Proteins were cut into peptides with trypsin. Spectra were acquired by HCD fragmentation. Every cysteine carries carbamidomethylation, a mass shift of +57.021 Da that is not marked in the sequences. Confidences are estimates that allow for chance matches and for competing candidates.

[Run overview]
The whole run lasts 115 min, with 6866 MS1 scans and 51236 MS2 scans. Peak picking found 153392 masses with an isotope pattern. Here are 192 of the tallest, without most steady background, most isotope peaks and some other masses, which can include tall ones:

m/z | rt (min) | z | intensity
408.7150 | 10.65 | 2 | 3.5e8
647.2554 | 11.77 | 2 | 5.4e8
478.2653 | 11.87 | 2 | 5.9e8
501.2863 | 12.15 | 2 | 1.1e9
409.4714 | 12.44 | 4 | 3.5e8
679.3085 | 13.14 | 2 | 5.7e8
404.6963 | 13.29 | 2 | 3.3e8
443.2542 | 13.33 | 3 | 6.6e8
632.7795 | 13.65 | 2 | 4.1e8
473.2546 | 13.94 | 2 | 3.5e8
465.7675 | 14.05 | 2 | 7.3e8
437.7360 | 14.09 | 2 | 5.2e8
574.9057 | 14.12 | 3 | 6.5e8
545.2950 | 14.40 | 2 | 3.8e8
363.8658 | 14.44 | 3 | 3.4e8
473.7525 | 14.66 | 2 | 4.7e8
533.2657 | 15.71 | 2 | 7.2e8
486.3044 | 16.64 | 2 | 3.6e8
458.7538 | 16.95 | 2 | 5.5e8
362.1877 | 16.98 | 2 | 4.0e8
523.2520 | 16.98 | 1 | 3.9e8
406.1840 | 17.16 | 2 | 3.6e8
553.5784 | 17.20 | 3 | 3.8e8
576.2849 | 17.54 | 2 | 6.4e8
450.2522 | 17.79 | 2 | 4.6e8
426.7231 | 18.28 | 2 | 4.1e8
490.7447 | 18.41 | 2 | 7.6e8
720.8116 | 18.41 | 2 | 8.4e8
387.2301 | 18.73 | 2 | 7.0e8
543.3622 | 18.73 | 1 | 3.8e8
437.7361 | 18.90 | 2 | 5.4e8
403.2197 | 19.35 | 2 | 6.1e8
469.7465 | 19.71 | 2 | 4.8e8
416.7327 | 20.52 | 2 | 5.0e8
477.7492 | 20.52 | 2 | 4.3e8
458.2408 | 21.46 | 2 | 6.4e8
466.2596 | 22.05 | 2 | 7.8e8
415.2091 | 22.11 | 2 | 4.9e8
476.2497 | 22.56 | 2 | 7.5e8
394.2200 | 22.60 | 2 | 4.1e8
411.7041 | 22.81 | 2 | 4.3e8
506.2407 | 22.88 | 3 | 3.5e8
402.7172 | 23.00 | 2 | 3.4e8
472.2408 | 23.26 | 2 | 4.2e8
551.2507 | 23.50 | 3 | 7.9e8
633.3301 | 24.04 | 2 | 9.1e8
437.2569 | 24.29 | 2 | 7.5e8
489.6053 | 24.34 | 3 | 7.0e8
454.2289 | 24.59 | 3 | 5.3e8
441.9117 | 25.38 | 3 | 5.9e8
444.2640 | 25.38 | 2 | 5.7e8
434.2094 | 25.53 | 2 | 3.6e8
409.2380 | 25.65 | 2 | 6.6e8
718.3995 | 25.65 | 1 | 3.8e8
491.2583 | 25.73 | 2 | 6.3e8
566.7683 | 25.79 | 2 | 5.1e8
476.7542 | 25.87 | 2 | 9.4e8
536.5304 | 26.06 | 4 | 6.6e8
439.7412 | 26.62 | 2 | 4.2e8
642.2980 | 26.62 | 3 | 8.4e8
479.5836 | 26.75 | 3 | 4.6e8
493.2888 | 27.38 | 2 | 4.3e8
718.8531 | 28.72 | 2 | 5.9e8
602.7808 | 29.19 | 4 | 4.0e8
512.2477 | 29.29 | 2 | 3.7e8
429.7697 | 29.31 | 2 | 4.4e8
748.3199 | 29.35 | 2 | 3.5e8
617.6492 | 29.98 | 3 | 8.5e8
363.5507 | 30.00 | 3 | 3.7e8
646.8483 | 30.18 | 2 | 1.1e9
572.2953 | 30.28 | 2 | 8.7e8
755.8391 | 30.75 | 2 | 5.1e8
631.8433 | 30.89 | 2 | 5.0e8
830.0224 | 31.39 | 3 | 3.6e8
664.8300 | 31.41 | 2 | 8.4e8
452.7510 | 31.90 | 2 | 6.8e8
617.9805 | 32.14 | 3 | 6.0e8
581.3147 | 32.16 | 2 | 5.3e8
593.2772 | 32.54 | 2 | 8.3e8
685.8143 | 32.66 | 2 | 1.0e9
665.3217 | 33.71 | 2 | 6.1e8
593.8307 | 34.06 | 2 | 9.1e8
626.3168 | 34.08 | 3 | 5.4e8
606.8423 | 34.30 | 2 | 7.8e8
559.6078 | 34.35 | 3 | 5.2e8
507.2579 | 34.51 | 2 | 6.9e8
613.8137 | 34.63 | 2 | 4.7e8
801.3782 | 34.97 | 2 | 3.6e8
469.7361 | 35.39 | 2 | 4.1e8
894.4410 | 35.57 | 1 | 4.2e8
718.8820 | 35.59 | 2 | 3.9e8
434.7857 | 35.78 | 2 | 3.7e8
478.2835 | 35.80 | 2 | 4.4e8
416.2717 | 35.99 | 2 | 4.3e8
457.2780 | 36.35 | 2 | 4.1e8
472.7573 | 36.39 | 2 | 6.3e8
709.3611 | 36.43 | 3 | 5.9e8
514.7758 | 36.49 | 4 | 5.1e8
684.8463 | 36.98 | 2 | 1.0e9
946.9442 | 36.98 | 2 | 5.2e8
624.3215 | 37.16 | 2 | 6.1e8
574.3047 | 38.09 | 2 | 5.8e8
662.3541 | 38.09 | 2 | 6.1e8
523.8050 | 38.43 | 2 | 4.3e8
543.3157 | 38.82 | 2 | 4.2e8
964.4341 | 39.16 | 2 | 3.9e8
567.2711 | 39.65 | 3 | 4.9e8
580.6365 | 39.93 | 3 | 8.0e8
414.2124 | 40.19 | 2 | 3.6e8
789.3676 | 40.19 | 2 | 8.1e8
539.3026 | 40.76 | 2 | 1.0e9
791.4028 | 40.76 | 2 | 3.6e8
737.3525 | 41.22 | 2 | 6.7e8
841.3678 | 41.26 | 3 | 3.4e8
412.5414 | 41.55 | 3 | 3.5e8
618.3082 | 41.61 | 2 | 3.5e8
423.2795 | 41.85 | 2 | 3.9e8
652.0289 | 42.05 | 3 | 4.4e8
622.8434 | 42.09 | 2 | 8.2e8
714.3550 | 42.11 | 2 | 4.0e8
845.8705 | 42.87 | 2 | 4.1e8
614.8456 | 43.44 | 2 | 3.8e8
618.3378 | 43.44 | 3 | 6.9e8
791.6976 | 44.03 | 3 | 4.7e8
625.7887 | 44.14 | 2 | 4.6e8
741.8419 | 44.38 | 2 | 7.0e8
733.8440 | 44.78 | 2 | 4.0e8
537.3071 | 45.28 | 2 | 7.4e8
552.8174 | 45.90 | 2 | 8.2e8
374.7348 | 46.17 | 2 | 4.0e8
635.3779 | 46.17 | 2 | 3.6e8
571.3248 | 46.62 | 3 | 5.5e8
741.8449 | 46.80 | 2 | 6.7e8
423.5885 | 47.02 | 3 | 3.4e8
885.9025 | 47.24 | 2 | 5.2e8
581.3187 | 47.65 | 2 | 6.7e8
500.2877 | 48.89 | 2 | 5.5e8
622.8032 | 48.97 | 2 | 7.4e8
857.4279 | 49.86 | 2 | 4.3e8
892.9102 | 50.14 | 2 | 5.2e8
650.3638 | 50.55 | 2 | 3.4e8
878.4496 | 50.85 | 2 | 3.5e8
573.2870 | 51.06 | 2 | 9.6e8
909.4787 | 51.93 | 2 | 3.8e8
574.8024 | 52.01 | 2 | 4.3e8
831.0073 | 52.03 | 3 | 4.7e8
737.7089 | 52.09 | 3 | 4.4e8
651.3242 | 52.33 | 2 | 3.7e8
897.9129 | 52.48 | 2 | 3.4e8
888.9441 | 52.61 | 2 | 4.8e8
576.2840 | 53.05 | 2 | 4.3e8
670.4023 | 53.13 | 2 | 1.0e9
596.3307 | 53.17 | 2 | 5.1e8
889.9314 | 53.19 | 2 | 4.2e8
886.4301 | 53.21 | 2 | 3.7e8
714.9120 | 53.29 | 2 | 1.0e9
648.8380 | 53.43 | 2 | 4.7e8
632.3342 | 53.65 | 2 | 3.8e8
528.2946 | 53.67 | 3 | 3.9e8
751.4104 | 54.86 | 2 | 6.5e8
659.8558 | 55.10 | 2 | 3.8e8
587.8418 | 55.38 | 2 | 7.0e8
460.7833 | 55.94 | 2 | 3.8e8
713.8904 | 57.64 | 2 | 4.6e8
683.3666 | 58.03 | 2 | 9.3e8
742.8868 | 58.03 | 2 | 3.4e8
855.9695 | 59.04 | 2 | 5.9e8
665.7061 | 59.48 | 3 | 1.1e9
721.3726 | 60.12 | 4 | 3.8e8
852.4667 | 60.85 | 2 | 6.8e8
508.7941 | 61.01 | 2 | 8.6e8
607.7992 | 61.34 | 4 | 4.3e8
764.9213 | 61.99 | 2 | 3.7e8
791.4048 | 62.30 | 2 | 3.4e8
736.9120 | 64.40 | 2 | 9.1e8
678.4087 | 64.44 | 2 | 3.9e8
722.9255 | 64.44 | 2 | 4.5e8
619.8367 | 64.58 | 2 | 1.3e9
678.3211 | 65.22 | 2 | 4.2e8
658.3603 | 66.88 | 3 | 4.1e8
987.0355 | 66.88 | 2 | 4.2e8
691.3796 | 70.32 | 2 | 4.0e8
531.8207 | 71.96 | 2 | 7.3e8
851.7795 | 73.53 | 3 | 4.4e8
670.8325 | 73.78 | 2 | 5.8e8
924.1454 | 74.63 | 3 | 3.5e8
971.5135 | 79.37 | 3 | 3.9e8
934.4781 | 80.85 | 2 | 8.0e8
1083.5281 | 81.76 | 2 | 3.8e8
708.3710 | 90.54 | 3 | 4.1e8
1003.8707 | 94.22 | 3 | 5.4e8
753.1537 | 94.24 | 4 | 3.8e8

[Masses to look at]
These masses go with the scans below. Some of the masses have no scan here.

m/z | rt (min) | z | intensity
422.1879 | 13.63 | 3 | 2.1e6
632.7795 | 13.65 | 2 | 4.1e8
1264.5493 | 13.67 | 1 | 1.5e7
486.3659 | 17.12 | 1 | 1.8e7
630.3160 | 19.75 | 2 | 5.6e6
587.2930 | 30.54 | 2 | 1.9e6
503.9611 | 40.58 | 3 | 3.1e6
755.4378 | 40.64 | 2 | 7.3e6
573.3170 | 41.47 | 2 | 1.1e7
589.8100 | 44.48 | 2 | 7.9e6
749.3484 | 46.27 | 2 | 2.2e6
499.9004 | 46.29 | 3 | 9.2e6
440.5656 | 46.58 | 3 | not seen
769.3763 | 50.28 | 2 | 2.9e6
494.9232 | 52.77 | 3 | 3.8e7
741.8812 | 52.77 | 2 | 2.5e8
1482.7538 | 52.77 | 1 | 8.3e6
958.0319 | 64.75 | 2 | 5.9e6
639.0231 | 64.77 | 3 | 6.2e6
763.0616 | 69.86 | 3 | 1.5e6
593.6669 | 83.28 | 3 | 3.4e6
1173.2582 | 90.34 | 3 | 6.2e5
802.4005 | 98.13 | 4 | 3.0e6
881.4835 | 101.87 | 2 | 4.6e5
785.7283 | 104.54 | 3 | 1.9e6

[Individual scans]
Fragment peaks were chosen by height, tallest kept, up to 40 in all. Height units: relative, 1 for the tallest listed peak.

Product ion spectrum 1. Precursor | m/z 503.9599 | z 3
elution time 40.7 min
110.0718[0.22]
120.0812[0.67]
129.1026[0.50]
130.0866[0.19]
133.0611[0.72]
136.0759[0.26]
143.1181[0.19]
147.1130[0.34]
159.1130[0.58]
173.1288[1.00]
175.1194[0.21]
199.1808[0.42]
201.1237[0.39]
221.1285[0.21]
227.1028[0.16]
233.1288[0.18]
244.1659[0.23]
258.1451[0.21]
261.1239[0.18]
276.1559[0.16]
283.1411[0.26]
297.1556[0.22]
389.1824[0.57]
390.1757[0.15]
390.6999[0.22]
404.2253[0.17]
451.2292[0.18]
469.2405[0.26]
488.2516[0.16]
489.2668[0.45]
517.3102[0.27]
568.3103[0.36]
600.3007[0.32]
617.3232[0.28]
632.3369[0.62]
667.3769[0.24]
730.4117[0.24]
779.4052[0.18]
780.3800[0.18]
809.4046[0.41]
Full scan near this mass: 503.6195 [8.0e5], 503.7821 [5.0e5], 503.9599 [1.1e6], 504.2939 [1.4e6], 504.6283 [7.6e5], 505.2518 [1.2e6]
Candidate peptides:
* VPANSVVLLQGGVEK: 99%
Labelled peaks:
y1-H2O 129.10
y5 489.27
b6 568.31
y1 147.11
y6-NH3 600.30
y6 617.32
int(PAN) 283.14
b5 469.24
b7 667.38
y7 730.41
y2-H2O 258.15
y1-NH3 130.09
b5-H2O 451.23
y2 276.16

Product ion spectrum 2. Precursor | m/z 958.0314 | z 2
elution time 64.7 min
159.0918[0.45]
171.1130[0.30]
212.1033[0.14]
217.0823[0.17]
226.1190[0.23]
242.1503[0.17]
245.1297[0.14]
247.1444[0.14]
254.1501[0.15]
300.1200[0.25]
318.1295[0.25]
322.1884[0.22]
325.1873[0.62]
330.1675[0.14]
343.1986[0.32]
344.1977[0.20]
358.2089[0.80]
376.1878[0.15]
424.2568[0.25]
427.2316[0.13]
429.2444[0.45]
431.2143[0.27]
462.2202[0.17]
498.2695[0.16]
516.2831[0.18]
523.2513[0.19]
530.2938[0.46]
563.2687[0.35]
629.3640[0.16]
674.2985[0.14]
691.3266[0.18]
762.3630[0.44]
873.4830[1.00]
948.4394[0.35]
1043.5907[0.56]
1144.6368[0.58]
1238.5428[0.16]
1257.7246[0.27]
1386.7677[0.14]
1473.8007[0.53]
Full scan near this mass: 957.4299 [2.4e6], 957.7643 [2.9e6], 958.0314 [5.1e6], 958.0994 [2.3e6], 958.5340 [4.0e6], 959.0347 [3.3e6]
Candidate peptides:
* VAATVSELTGLPFVTAPNK: 99%
Labelled peaks:
y8 873.48
y3 358.21
b4-H2O 325.19
y11 1144.64
y10 1043.59
y14 1473.80
y5 530.29
y4 429.24
b4 343.20
b2 171.11
y12 1257.72
int(SELT) 431.21
b5-H2O 424.26
int(PFV) 344.20
int(PFVTA) 516.28
b3 242.15
int(SE) 217.08
y6 629.36
y13 1386.77
int(FV) 247.14
int(PN) 212.10
int(PF) 245.13
int(SEL) 330.17

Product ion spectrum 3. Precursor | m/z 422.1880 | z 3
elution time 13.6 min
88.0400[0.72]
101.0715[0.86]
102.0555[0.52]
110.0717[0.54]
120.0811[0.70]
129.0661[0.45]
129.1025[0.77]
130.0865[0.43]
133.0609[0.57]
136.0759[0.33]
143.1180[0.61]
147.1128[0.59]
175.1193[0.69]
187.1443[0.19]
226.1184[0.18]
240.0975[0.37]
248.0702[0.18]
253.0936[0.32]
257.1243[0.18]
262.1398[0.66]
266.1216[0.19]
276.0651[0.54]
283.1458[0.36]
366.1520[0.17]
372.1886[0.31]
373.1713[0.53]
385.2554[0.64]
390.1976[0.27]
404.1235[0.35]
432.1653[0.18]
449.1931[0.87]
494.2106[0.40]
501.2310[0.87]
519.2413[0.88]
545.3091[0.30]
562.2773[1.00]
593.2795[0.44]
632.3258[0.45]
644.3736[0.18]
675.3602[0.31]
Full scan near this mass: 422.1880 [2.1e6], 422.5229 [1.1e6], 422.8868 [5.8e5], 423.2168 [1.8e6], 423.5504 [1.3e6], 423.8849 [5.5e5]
Candidate peptides:
* DCQQTLEQDK: 99%
Labelled peaks:
y4 519.24
y4-H2O 501.23
Imm-Q 101.07
y1-H2O 129.10
a1 88.04
y2 262.14
y1 147.11
b2 276.07
y3-NH3 373.17
Imm-E 102.06
y5 632.33
y1-NH3 130.09
b3 404.12
y3-H2O 372.19
y3 390.20
a2 248.07

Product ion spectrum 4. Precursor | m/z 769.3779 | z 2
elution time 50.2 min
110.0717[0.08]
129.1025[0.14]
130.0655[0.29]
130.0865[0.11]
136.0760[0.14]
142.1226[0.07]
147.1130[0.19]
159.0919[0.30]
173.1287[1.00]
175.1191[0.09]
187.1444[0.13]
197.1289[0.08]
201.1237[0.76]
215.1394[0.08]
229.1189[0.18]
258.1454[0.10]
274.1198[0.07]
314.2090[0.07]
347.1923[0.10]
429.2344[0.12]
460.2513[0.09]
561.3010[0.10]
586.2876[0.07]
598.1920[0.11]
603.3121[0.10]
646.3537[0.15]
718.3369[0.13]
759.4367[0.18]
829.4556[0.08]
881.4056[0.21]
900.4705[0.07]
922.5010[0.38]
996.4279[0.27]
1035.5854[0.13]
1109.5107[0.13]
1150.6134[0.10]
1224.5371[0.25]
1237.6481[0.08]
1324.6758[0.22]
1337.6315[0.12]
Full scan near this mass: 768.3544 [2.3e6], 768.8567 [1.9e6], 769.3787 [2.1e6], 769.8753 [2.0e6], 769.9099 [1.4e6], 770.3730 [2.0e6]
Candidate peptides:
* SLLDLDYDQQAEK: 99%
Labelled peaks:
a2 173.13
b2 201.12
y8 996.43
y10 1224.54
y7 881.41
y1 147.11
int(LD) 229.12
y1-H2O 129.10
Imm-Y 136.08
y6 718.34
y9 1109.51
y11 1337.63
b4 429.23
y1-NH3 130.09
y5 603.31
y3 347.19
y2-H2O 258.15
y5-NH3 586.29
b3 314.21
Likely also present: LTSSDIYIQEITR/2 at m/z 769.91, with y1 175.12, b2 215.14, y5 646.35, y6 759.44, y7 922.50, y8 1035.59, y9 1150.61, y10 1237.65, y11 1324.68

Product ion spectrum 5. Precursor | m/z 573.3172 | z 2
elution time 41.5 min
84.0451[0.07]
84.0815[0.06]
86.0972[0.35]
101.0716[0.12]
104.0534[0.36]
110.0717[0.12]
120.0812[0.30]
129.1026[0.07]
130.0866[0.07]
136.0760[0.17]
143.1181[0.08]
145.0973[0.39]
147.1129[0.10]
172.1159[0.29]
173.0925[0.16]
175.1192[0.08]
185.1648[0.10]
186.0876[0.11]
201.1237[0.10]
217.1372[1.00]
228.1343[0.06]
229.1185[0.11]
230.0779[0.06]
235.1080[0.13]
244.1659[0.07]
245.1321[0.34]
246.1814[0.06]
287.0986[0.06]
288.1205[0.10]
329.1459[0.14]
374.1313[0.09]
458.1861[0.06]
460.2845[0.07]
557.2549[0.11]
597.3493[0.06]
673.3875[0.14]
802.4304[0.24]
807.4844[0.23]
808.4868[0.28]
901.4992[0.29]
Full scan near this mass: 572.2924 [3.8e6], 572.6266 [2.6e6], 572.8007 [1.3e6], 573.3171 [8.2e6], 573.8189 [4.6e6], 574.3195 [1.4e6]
Candidate peptides:
* MLVEVNDVVK: 99%
Labelled peaks:
a2 217.14
Imm-M 104.05
Imm-L/I 86.10
b2 245.13
y8 901.50
y7 802.43
int(VND) 329.15
y6 673.39
int(VE) 229.12
y1 147.11
int(VE-CO) 201.12
y1-H2O 129.10
Imm-E-H2O 84.05
y1-NH3 130.09
int(ND) 230.08
int(EVND) 458.19
y2 246.18
Imm-K-NH3 84.08
Likely also present: TADFSGNDVPLHVSVR/3 at m/z 571.96, with b2 173.09, y1 175.12, b3 288.12, y4 460.28, y5 597.35, y7 807.48

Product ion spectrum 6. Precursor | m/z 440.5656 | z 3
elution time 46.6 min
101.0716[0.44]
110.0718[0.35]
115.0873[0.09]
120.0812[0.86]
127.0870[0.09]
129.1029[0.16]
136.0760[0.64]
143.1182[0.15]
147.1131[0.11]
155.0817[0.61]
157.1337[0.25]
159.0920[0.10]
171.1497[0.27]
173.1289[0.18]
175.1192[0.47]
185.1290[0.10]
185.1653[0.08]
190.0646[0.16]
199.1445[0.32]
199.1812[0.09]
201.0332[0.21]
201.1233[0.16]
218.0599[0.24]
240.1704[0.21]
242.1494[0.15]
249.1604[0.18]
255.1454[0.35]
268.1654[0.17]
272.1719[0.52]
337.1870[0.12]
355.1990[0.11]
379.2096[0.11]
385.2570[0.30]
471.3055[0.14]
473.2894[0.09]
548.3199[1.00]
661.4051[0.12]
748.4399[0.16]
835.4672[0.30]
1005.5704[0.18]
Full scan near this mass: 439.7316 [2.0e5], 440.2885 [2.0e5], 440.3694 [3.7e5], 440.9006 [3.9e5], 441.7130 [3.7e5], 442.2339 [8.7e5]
Candidate peptides:
* GCPGISSIYLPR: 99%
Labelled peaks:
y4 548.32
Imm-Y 136.08
int(PG) 155.08
y2 272.17
y1 175.12
y2-NH3 255.15
y3 385.26
y7 835.47
b2 218.06
int(IS-CO) 173.13
y9 1005.57
int(PGI) 268.17
int(IS) 201.12
a2 190.06
y6 748.44
y5 661.41
int(PGIS) 355.20
int(PG-CO) 127.09

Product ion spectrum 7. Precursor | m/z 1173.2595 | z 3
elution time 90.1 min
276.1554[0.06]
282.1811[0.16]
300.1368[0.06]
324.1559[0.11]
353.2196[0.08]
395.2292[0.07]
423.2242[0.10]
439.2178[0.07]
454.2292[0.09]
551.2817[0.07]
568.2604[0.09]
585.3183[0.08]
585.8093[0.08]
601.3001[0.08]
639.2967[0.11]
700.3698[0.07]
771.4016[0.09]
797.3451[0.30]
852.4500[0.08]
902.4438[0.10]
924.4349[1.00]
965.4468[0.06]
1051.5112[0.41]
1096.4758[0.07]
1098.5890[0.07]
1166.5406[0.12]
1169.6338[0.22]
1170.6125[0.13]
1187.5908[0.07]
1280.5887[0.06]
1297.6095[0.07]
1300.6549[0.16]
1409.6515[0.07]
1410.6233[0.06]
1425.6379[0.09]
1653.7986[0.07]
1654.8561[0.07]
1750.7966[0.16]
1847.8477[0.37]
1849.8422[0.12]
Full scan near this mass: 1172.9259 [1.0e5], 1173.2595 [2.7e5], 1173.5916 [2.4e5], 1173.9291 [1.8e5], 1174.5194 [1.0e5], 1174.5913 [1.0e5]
Candidate peptides:
* LLGDPNLEFVAMP(ox)ALAPPEVQMDPAMIAEYEK with an M+2 precursor: 75%
* LLGDPNLEFVAM(ox)PALAPPEVQMDPAMIAEYEK with an M+2 precursor: 15%
The site of the modification is ambiguous.
Labelled peaks (first sequence):
y16^2+ 924.43
y9 1051.51
y16 1847.85
b11 1169.63
y15 1750.80
b12 1300.65
int(LAP) 282.18
y10 1166.54
y5 639.30
int(PPE) 324.16
int(PPEV) 423.22
int(PNLE) 454.23
y4 568.26
y12 1425.64
int(PNLEF) 601.30
int(ALAP) 353.22
b8 852.45
int(PNLEFV) 700.37
int(PPEVQ) 551.28
b10 1098.59
y3 439.22
y2 276.16
int(PAM) 300.14

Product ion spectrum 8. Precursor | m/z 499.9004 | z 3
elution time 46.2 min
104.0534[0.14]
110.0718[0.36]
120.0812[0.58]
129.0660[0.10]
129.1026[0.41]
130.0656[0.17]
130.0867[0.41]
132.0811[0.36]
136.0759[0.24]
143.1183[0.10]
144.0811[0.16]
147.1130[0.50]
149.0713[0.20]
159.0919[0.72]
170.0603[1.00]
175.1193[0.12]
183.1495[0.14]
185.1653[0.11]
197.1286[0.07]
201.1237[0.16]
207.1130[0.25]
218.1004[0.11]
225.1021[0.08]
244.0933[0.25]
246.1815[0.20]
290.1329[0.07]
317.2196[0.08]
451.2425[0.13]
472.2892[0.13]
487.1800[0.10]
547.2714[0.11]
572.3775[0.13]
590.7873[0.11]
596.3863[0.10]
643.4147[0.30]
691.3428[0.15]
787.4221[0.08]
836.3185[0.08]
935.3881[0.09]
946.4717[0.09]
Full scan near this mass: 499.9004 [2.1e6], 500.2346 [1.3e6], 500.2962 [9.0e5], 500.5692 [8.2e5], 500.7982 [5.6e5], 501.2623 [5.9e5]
Candidate peptides:
* WMSFGDHEYVVK: 90%
Labelled peaks:
Imm-W 159.09
Imm-F 120.08
y1 147.11
y1-NH3 130.09
y1-H2O 129.10
Imm-H 110.07
Imm-Y 136.08
y2 246.18
Imm-M 104.05
y10^2+ 590.79
y9^2+ 547.27
y8 946.47
a2 290.13

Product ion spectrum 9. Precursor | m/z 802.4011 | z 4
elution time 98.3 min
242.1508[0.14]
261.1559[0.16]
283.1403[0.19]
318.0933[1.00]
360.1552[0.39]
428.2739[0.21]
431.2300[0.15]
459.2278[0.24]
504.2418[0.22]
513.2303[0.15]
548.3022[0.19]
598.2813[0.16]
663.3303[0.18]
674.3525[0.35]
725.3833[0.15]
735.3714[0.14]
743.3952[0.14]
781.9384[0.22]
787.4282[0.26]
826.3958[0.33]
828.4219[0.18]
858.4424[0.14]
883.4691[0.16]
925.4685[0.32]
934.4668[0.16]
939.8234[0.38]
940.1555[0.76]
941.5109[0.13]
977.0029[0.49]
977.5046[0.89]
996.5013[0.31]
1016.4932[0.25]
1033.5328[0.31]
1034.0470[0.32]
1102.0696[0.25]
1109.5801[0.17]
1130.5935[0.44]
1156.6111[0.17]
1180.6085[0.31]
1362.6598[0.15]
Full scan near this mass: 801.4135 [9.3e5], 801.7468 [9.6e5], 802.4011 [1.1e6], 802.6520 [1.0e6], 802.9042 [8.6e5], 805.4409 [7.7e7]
Candidate peptides:
* ESNTVVLPANLSDPGSMVSQALAVYDSLSNK: 90%
Labelled peaks:
y7 826.40
y8 925.47
y9 996.50
y11 1180.61
int(PAN) 283.14
y5 548.30
y6 663.33
y10 1109.58
y2 261.16
int(PANLSD) 598.28
b5-H2O 513.23
b7-H2O 725.38
b7 743.40

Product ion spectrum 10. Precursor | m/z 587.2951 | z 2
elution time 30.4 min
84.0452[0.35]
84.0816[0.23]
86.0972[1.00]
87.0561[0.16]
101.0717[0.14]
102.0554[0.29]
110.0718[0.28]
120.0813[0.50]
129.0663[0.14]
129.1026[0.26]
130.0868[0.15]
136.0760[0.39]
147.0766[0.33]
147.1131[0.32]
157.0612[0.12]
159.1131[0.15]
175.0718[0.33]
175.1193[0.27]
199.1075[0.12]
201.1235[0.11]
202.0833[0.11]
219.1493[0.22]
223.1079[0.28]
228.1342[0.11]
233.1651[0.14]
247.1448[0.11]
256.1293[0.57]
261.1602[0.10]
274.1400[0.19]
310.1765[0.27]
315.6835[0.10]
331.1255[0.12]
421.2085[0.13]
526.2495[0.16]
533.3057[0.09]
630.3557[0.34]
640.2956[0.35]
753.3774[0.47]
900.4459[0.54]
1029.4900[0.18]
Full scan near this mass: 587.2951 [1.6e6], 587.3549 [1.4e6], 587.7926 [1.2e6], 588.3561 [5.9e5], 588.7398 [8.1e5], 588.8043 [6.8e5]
Candidate peptides:
* SSVFINSEYK: 99%
Labelled peaks:
Imm-L/I 86.10
b3-H2O 256.13
y7 900.45
Imm-F 120.08
y6 753.38
Imm-Y 136.08
Imm-E-H2O 84.05
y5 640.30
b2 175.07
a2 147.08
y1 147.11
Imm-E 102.06
y2 310.18
y1-H2O 129.10
Imm-K-NH3 84.08
int(VF-CO) 219.15
b3 274.14
Imm-N 87.06
y4 526.25
y1-NH3 130.09
int(FI-CO) 233.17
b4 421.21
int(NSE) 331.13
b2-H2O 157.06
int(NS) 202.08
int(IN) 228.13
int(VF) 247.14
int(FI) 261.16

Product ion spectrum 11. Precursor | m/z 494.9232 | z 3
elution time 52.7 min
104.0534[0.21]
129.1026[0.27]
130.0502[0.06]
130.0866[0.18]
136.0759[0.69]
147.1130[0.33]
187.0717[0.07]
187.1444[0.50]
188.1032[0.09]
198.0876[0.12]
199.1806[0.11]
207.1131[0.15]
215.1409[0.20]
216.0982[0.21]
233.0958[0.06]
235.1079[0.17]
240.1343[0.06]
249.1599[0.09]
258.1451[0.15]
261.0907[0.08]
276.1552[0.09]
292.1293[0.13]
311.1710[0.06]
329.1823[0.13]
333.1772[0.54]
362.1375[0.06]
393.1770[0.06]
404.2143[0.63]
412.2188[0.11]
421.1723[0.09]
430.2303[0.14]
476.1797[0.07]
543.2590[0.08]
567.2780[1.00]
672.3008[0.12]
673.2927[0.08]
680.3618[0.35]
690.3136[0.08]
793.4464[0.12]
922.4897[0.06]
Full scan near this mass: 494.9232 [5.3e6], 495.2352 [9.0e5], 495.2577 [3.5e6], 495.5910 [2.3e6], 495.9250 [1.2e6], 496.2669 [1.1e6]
Candidate peptides:
* TLNTMELIYAGEK: 99%
Labelled peaks:
y5 567.28
Imm-Y 136.08
y4 404.21
y3 333.18
a2 187.14
y6 680.36
y1 147.11
y1-H2O 129.10
Imm-M 104.05
int(NT) 216.10
b2 215.14
y1-NH3 130.09
int(YA) 235.11
y2-H2O 258.15
int(YA-CO) 207.11
b4 430.23
int(YAG) 292.13
b3 329.18
b6-H2O 672.30
y7 793.45
int(NT-H2O) 198.09
b4-H2O 412.22
y2 276.16
int(NT-CO) 188.10
int(YAGE) 421.17
b6-NH3 673.29
int(ME) 261.09
b6 690.31
b5-H2O 543.26
int(GE) 187.07
int(NTME) 476.18
int(TM) 233.10
int(TME) 362.14
y8 922.49
b3-H2O 311.17

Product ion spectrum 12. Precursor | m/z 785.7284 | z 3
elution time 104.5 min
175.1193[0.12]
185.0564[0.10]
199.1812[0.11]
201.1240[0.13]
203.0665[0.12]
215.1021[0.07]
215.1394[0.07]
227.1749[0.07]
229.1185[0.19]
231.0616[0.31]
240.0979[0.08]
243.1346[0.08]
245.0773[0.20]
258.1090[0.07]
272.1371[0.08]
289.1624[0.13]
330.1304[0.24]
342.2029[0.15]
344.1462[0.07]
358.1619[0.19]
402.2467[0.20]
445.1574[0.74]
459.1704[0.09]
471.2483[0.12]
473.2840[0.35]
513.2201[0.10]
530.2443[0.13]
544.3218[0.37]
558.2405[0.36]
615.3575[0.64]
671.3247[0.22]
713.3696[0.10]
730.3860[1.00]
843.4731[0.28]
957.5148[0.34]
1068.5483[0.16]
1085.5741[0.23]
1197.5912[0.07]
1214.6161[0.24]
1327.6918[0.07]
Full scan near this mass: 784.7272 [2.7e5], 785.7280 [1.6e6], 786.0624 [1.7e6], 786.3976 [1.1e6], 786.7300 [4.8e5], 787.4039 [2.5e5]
Candidate peptides:
* DDVDILLDELEQNLDAAALNR: 99%
Labelled peaks:
y7 730.39
b4 445.16
y6 615.36
y5 544.32
b5 558.24
y4 473.28
y9 957.51
b2 231.06
y8 843.47
b3 330.13
y11 1214.62
y10 1085.57
b6 671.32
int(DE) 245.08
y3 402.25
int(LDE) 358.16
int(DI) 229.12
y10-NH3 1068.55
int(DIL) 342.20
y2 289.16
int(DI-CO) 201.12
a5 530.24
a2 203.07
y1 175.12
int(LLDE) 471.25
int(IL-CO) 199.18
y2-NH3 272.14
int(EQ-H2O) 240.10
int(EL) 243.13
int(DV) 215.10
y12 1327.69
int(IL) 227.17
y11-NH3 1197.59
int(EL-CO) 215.14
int(EQ) 258.11

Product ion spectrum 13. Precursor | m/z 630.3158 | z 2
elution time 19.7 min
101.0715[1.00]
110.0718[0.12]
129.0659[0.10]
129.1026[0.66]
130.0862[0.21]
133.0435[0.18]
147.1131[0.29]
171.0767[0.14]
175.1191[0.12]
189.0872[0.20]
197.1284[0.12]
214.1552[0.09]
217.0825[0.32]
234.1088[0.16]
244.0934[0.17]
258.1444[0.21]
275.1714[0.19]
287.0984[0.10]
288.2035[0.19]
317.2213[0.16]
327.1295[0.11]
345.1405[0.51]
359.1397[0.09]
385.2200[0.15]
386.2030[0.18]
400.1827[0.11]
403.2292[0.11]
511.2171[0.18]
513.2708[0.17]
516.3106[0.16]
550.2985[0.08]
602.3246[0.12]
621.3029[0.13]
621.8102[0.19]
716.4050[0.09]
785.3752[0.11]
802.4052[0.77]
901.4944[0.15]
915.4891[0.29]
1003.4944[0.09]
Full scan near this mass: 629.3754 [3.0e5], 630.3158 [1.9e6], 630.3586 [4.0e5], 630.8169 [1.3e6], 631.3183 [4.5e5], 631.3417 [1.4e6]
Candidate peptides:
* TDQLGNDLQQK: 99%
Labelled peaks:
Imm-Q 101.07
y7 802.41
y1-H2O 129.10
b3 345.14
b2 217.08
y8 915.49
y1 147.11
y2-NH3 258.14
y1-NH3 130.09
a2 189.09
y2 275.17
y3-NH3 386.20
y9-H2O^2+ 513.27
int(DQ) 244.09
y4 516.31
y3-H2O 385.22
int(LGND) 400.18
y3 403.23
b3-H2O 327.13
y7-NH3 785.38
int(GND) 287.10

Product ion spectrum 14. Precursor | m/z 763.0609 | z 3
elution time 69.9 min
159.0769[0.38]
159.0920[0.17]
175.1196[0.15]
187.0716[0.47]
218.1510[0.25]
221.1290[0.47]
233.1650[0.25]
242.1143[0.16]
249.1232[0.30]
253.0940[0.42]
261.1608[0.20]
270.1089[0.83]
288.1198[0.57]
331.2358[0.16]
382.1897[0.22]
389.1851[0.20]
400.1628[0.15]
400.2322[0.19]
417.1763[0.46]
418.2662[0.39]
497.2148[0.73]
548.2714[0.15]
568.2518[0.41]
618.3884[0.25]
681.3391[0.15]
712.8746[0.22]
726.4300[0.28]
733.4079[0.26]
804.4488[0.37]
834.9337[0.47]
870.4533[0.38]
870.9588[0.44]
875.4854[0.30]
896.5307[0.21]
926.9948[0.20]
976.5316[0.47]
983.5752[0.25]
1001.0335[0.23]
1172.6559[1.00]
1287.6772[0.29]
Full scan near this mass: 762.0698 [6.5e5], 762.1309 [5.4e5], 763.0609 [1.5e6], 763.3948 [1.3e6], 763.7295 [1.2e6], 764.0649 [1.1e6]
Candidate peptides:
* DATFLAPFHDPVTAADSISLAK: 99%
Labelled peaks:
y12 1172.66
b3-H2O 270.11
int(PFHD) 497.21
b3 288.12
b2 187.07
y16^2+ 834.93
y10 976.53
int(TF-CO) 221.13
b4-H2O 417.18
y17^2+ isotope 870.96
int(HD) 253.09
y4 418.27
a2 159.08
y17^2+ 870.45
y8 804.45
int(TF) 249.12
y9 875.49
y13 1287.68
y7 733.41
int(FL-CO) 233.17
y6 618.39
y2 218.15
y14^2+ 712.87
int(PFH) 382.19
int(FL) 261.16
y18^2+ 926.99
y3 331.24
b5 548.27
int(FHD) 400.16

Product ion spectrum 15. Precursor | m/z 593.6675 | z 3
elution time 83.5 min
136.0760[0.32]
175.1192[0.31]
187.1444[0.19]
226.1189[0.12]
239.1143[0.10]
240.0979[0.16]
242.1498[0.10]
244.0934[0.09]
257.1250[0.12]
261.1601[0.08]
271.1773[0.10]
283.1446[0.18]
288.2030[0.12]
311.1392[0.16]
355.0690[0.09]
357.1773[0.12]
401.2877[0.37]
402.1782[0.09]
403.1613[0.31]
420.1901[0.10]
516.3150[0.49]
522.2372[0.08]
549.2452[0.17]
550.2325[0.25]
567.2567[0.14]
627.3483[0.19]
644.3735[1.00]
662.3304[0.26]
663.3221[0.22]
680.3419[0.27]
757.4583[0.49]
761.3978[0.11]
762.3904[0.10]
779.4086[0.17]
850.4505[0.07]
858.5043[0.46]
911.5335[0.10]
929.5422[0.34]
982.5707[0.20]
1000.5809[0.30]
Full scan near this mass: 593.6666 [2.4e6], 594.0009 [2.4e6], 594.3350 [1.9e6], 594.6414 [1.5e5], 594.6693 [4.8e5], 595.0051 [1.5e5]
Candidate peptides:
* QQYFLVAATLQDIIR: 99%
Labelled peaks:
y5 644.37
y6 757.46
y4 516.32
y7 858.50
y3 401.29
y8 929.54
Imm-Y 136.08
b3-NH3 403.16
y1 175.12
y9 1000.58
b5 680.34
b5-H2O 662.33
b4-NH3 550.23
y9-H2O 982.57
y5-NH3 627.35
int(YF-CO) 283.14
b4-H2O 549.25
b6 779.41
int(YF) 311.14
b2-NH3 240.10
b4 567.26
int(LQD) 357.18
b2 257.13
y2 288.20
b6-H2O 761.40
y2-NH3 271.18
int(LQ) 242.15
b2-H2O 239.11
y8-H2O 911.53
b3 420.19
b6-NH3 762.39
b3-H2O 402.18
int(QD) 244.09
int(FL) 261.16
b7 850.45

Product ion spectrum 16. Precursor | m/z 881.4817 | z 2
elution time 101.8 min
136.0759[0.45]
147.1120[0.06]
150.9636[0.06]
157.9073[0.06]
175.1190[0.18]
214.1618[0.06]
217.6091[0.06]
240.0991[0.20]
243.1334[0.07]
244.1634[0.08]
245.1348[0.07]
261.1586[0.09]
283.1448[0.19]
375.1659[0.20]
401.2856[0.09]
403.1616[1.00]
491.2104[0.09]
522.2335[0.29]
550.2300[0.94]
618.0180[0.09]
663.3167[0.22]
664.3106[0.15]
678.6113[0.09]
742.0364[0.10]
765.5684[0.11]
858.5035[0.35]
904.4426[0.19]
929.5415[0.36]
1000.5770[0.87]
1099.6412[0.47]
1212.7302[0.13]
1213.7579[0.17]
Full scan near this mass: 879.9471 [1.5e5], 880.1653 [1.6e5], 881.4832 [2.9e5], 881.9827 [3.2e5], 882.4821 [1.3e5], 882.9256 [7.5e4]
Compared with scan 15, this peptide measures about 17.03 Da lighter. Recurring here: that scan's y1, y3, y7, y8 and y9. Moved by the same mass: that scan's b2 to 240.10, b3 to 403.16, b4 to 550.23, b5 to 663.32.
Candidate peptides:
* (pyro)-QQYFLVAATLQDIIR: 99%
Labelled peaks:
b3 403.16
b4 550.23
y9 1000.58
y10 1099.64
Imm-Y 136.08
y8 929.54
y7 858.50
a4 522.23
b5 663.32
a3 375.17
b2 240.10
y1 175.12
y11 1212.73
int(FL) 261.16
y3 401.29

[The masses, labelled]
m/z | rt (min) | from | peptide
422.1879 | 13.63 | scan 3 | DCQQTLEQDK
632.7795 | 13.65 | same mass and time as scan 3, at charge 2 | DCQQTLEQDK
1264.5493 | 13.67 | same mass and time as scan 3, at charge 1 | DCQQTLEQDK
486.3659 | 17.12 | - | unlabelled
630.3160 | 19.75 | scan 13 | TDQLGNDLQQK
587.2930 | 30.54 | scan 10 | SSVFINSEYK
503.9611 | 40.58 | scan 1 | VPANSVVLLQGGVEK
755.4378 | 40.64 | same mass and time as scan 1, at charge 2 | VPANSVVLLQGGVEK
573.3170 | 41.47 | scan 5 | MLVEVNDVVK
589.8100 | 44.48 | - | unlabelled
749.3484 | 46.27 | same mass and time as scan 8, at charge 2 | WMSFGDHEYVVK
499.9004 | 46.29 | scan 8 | WMSFGDHEYVVK
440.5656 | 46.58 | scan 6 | GCPGISSIYLPR
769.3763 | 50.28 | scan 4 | SLLDLDYDQQAEK
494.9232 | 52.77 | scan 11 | TLNTMELIYAGEK
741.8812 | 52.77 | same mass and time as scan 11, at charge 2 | TLNTMELIYAGEK
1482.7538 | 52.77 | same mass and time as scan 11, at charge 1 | TLNTMELIYAGEK
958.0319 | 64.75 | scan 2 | VAATVSELTGLPFVTAPNK
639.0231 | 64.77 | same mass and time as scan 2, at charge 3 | VAATVSELTGLPFVTAPNK
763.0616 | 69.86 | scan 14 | DATFLAPFHDPVTAADSISLAK
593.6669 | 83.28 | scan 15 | QQYFLVAATLQDIIR
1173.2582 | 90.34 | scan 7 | LLGDPNLEFVAMP(ox)ALAPPEVQMDPAMIAEYEK with an M+2 precursor (site uncertain)
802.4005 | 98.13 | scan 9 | ESNTVVLPANLSDPGSMVSQALAVYDSLSNK
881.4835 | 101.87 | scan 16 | (pyro)-QQYFLVAATLQDIIR
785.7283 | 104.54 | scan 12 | DDVDILLDELEQNLDAAALNR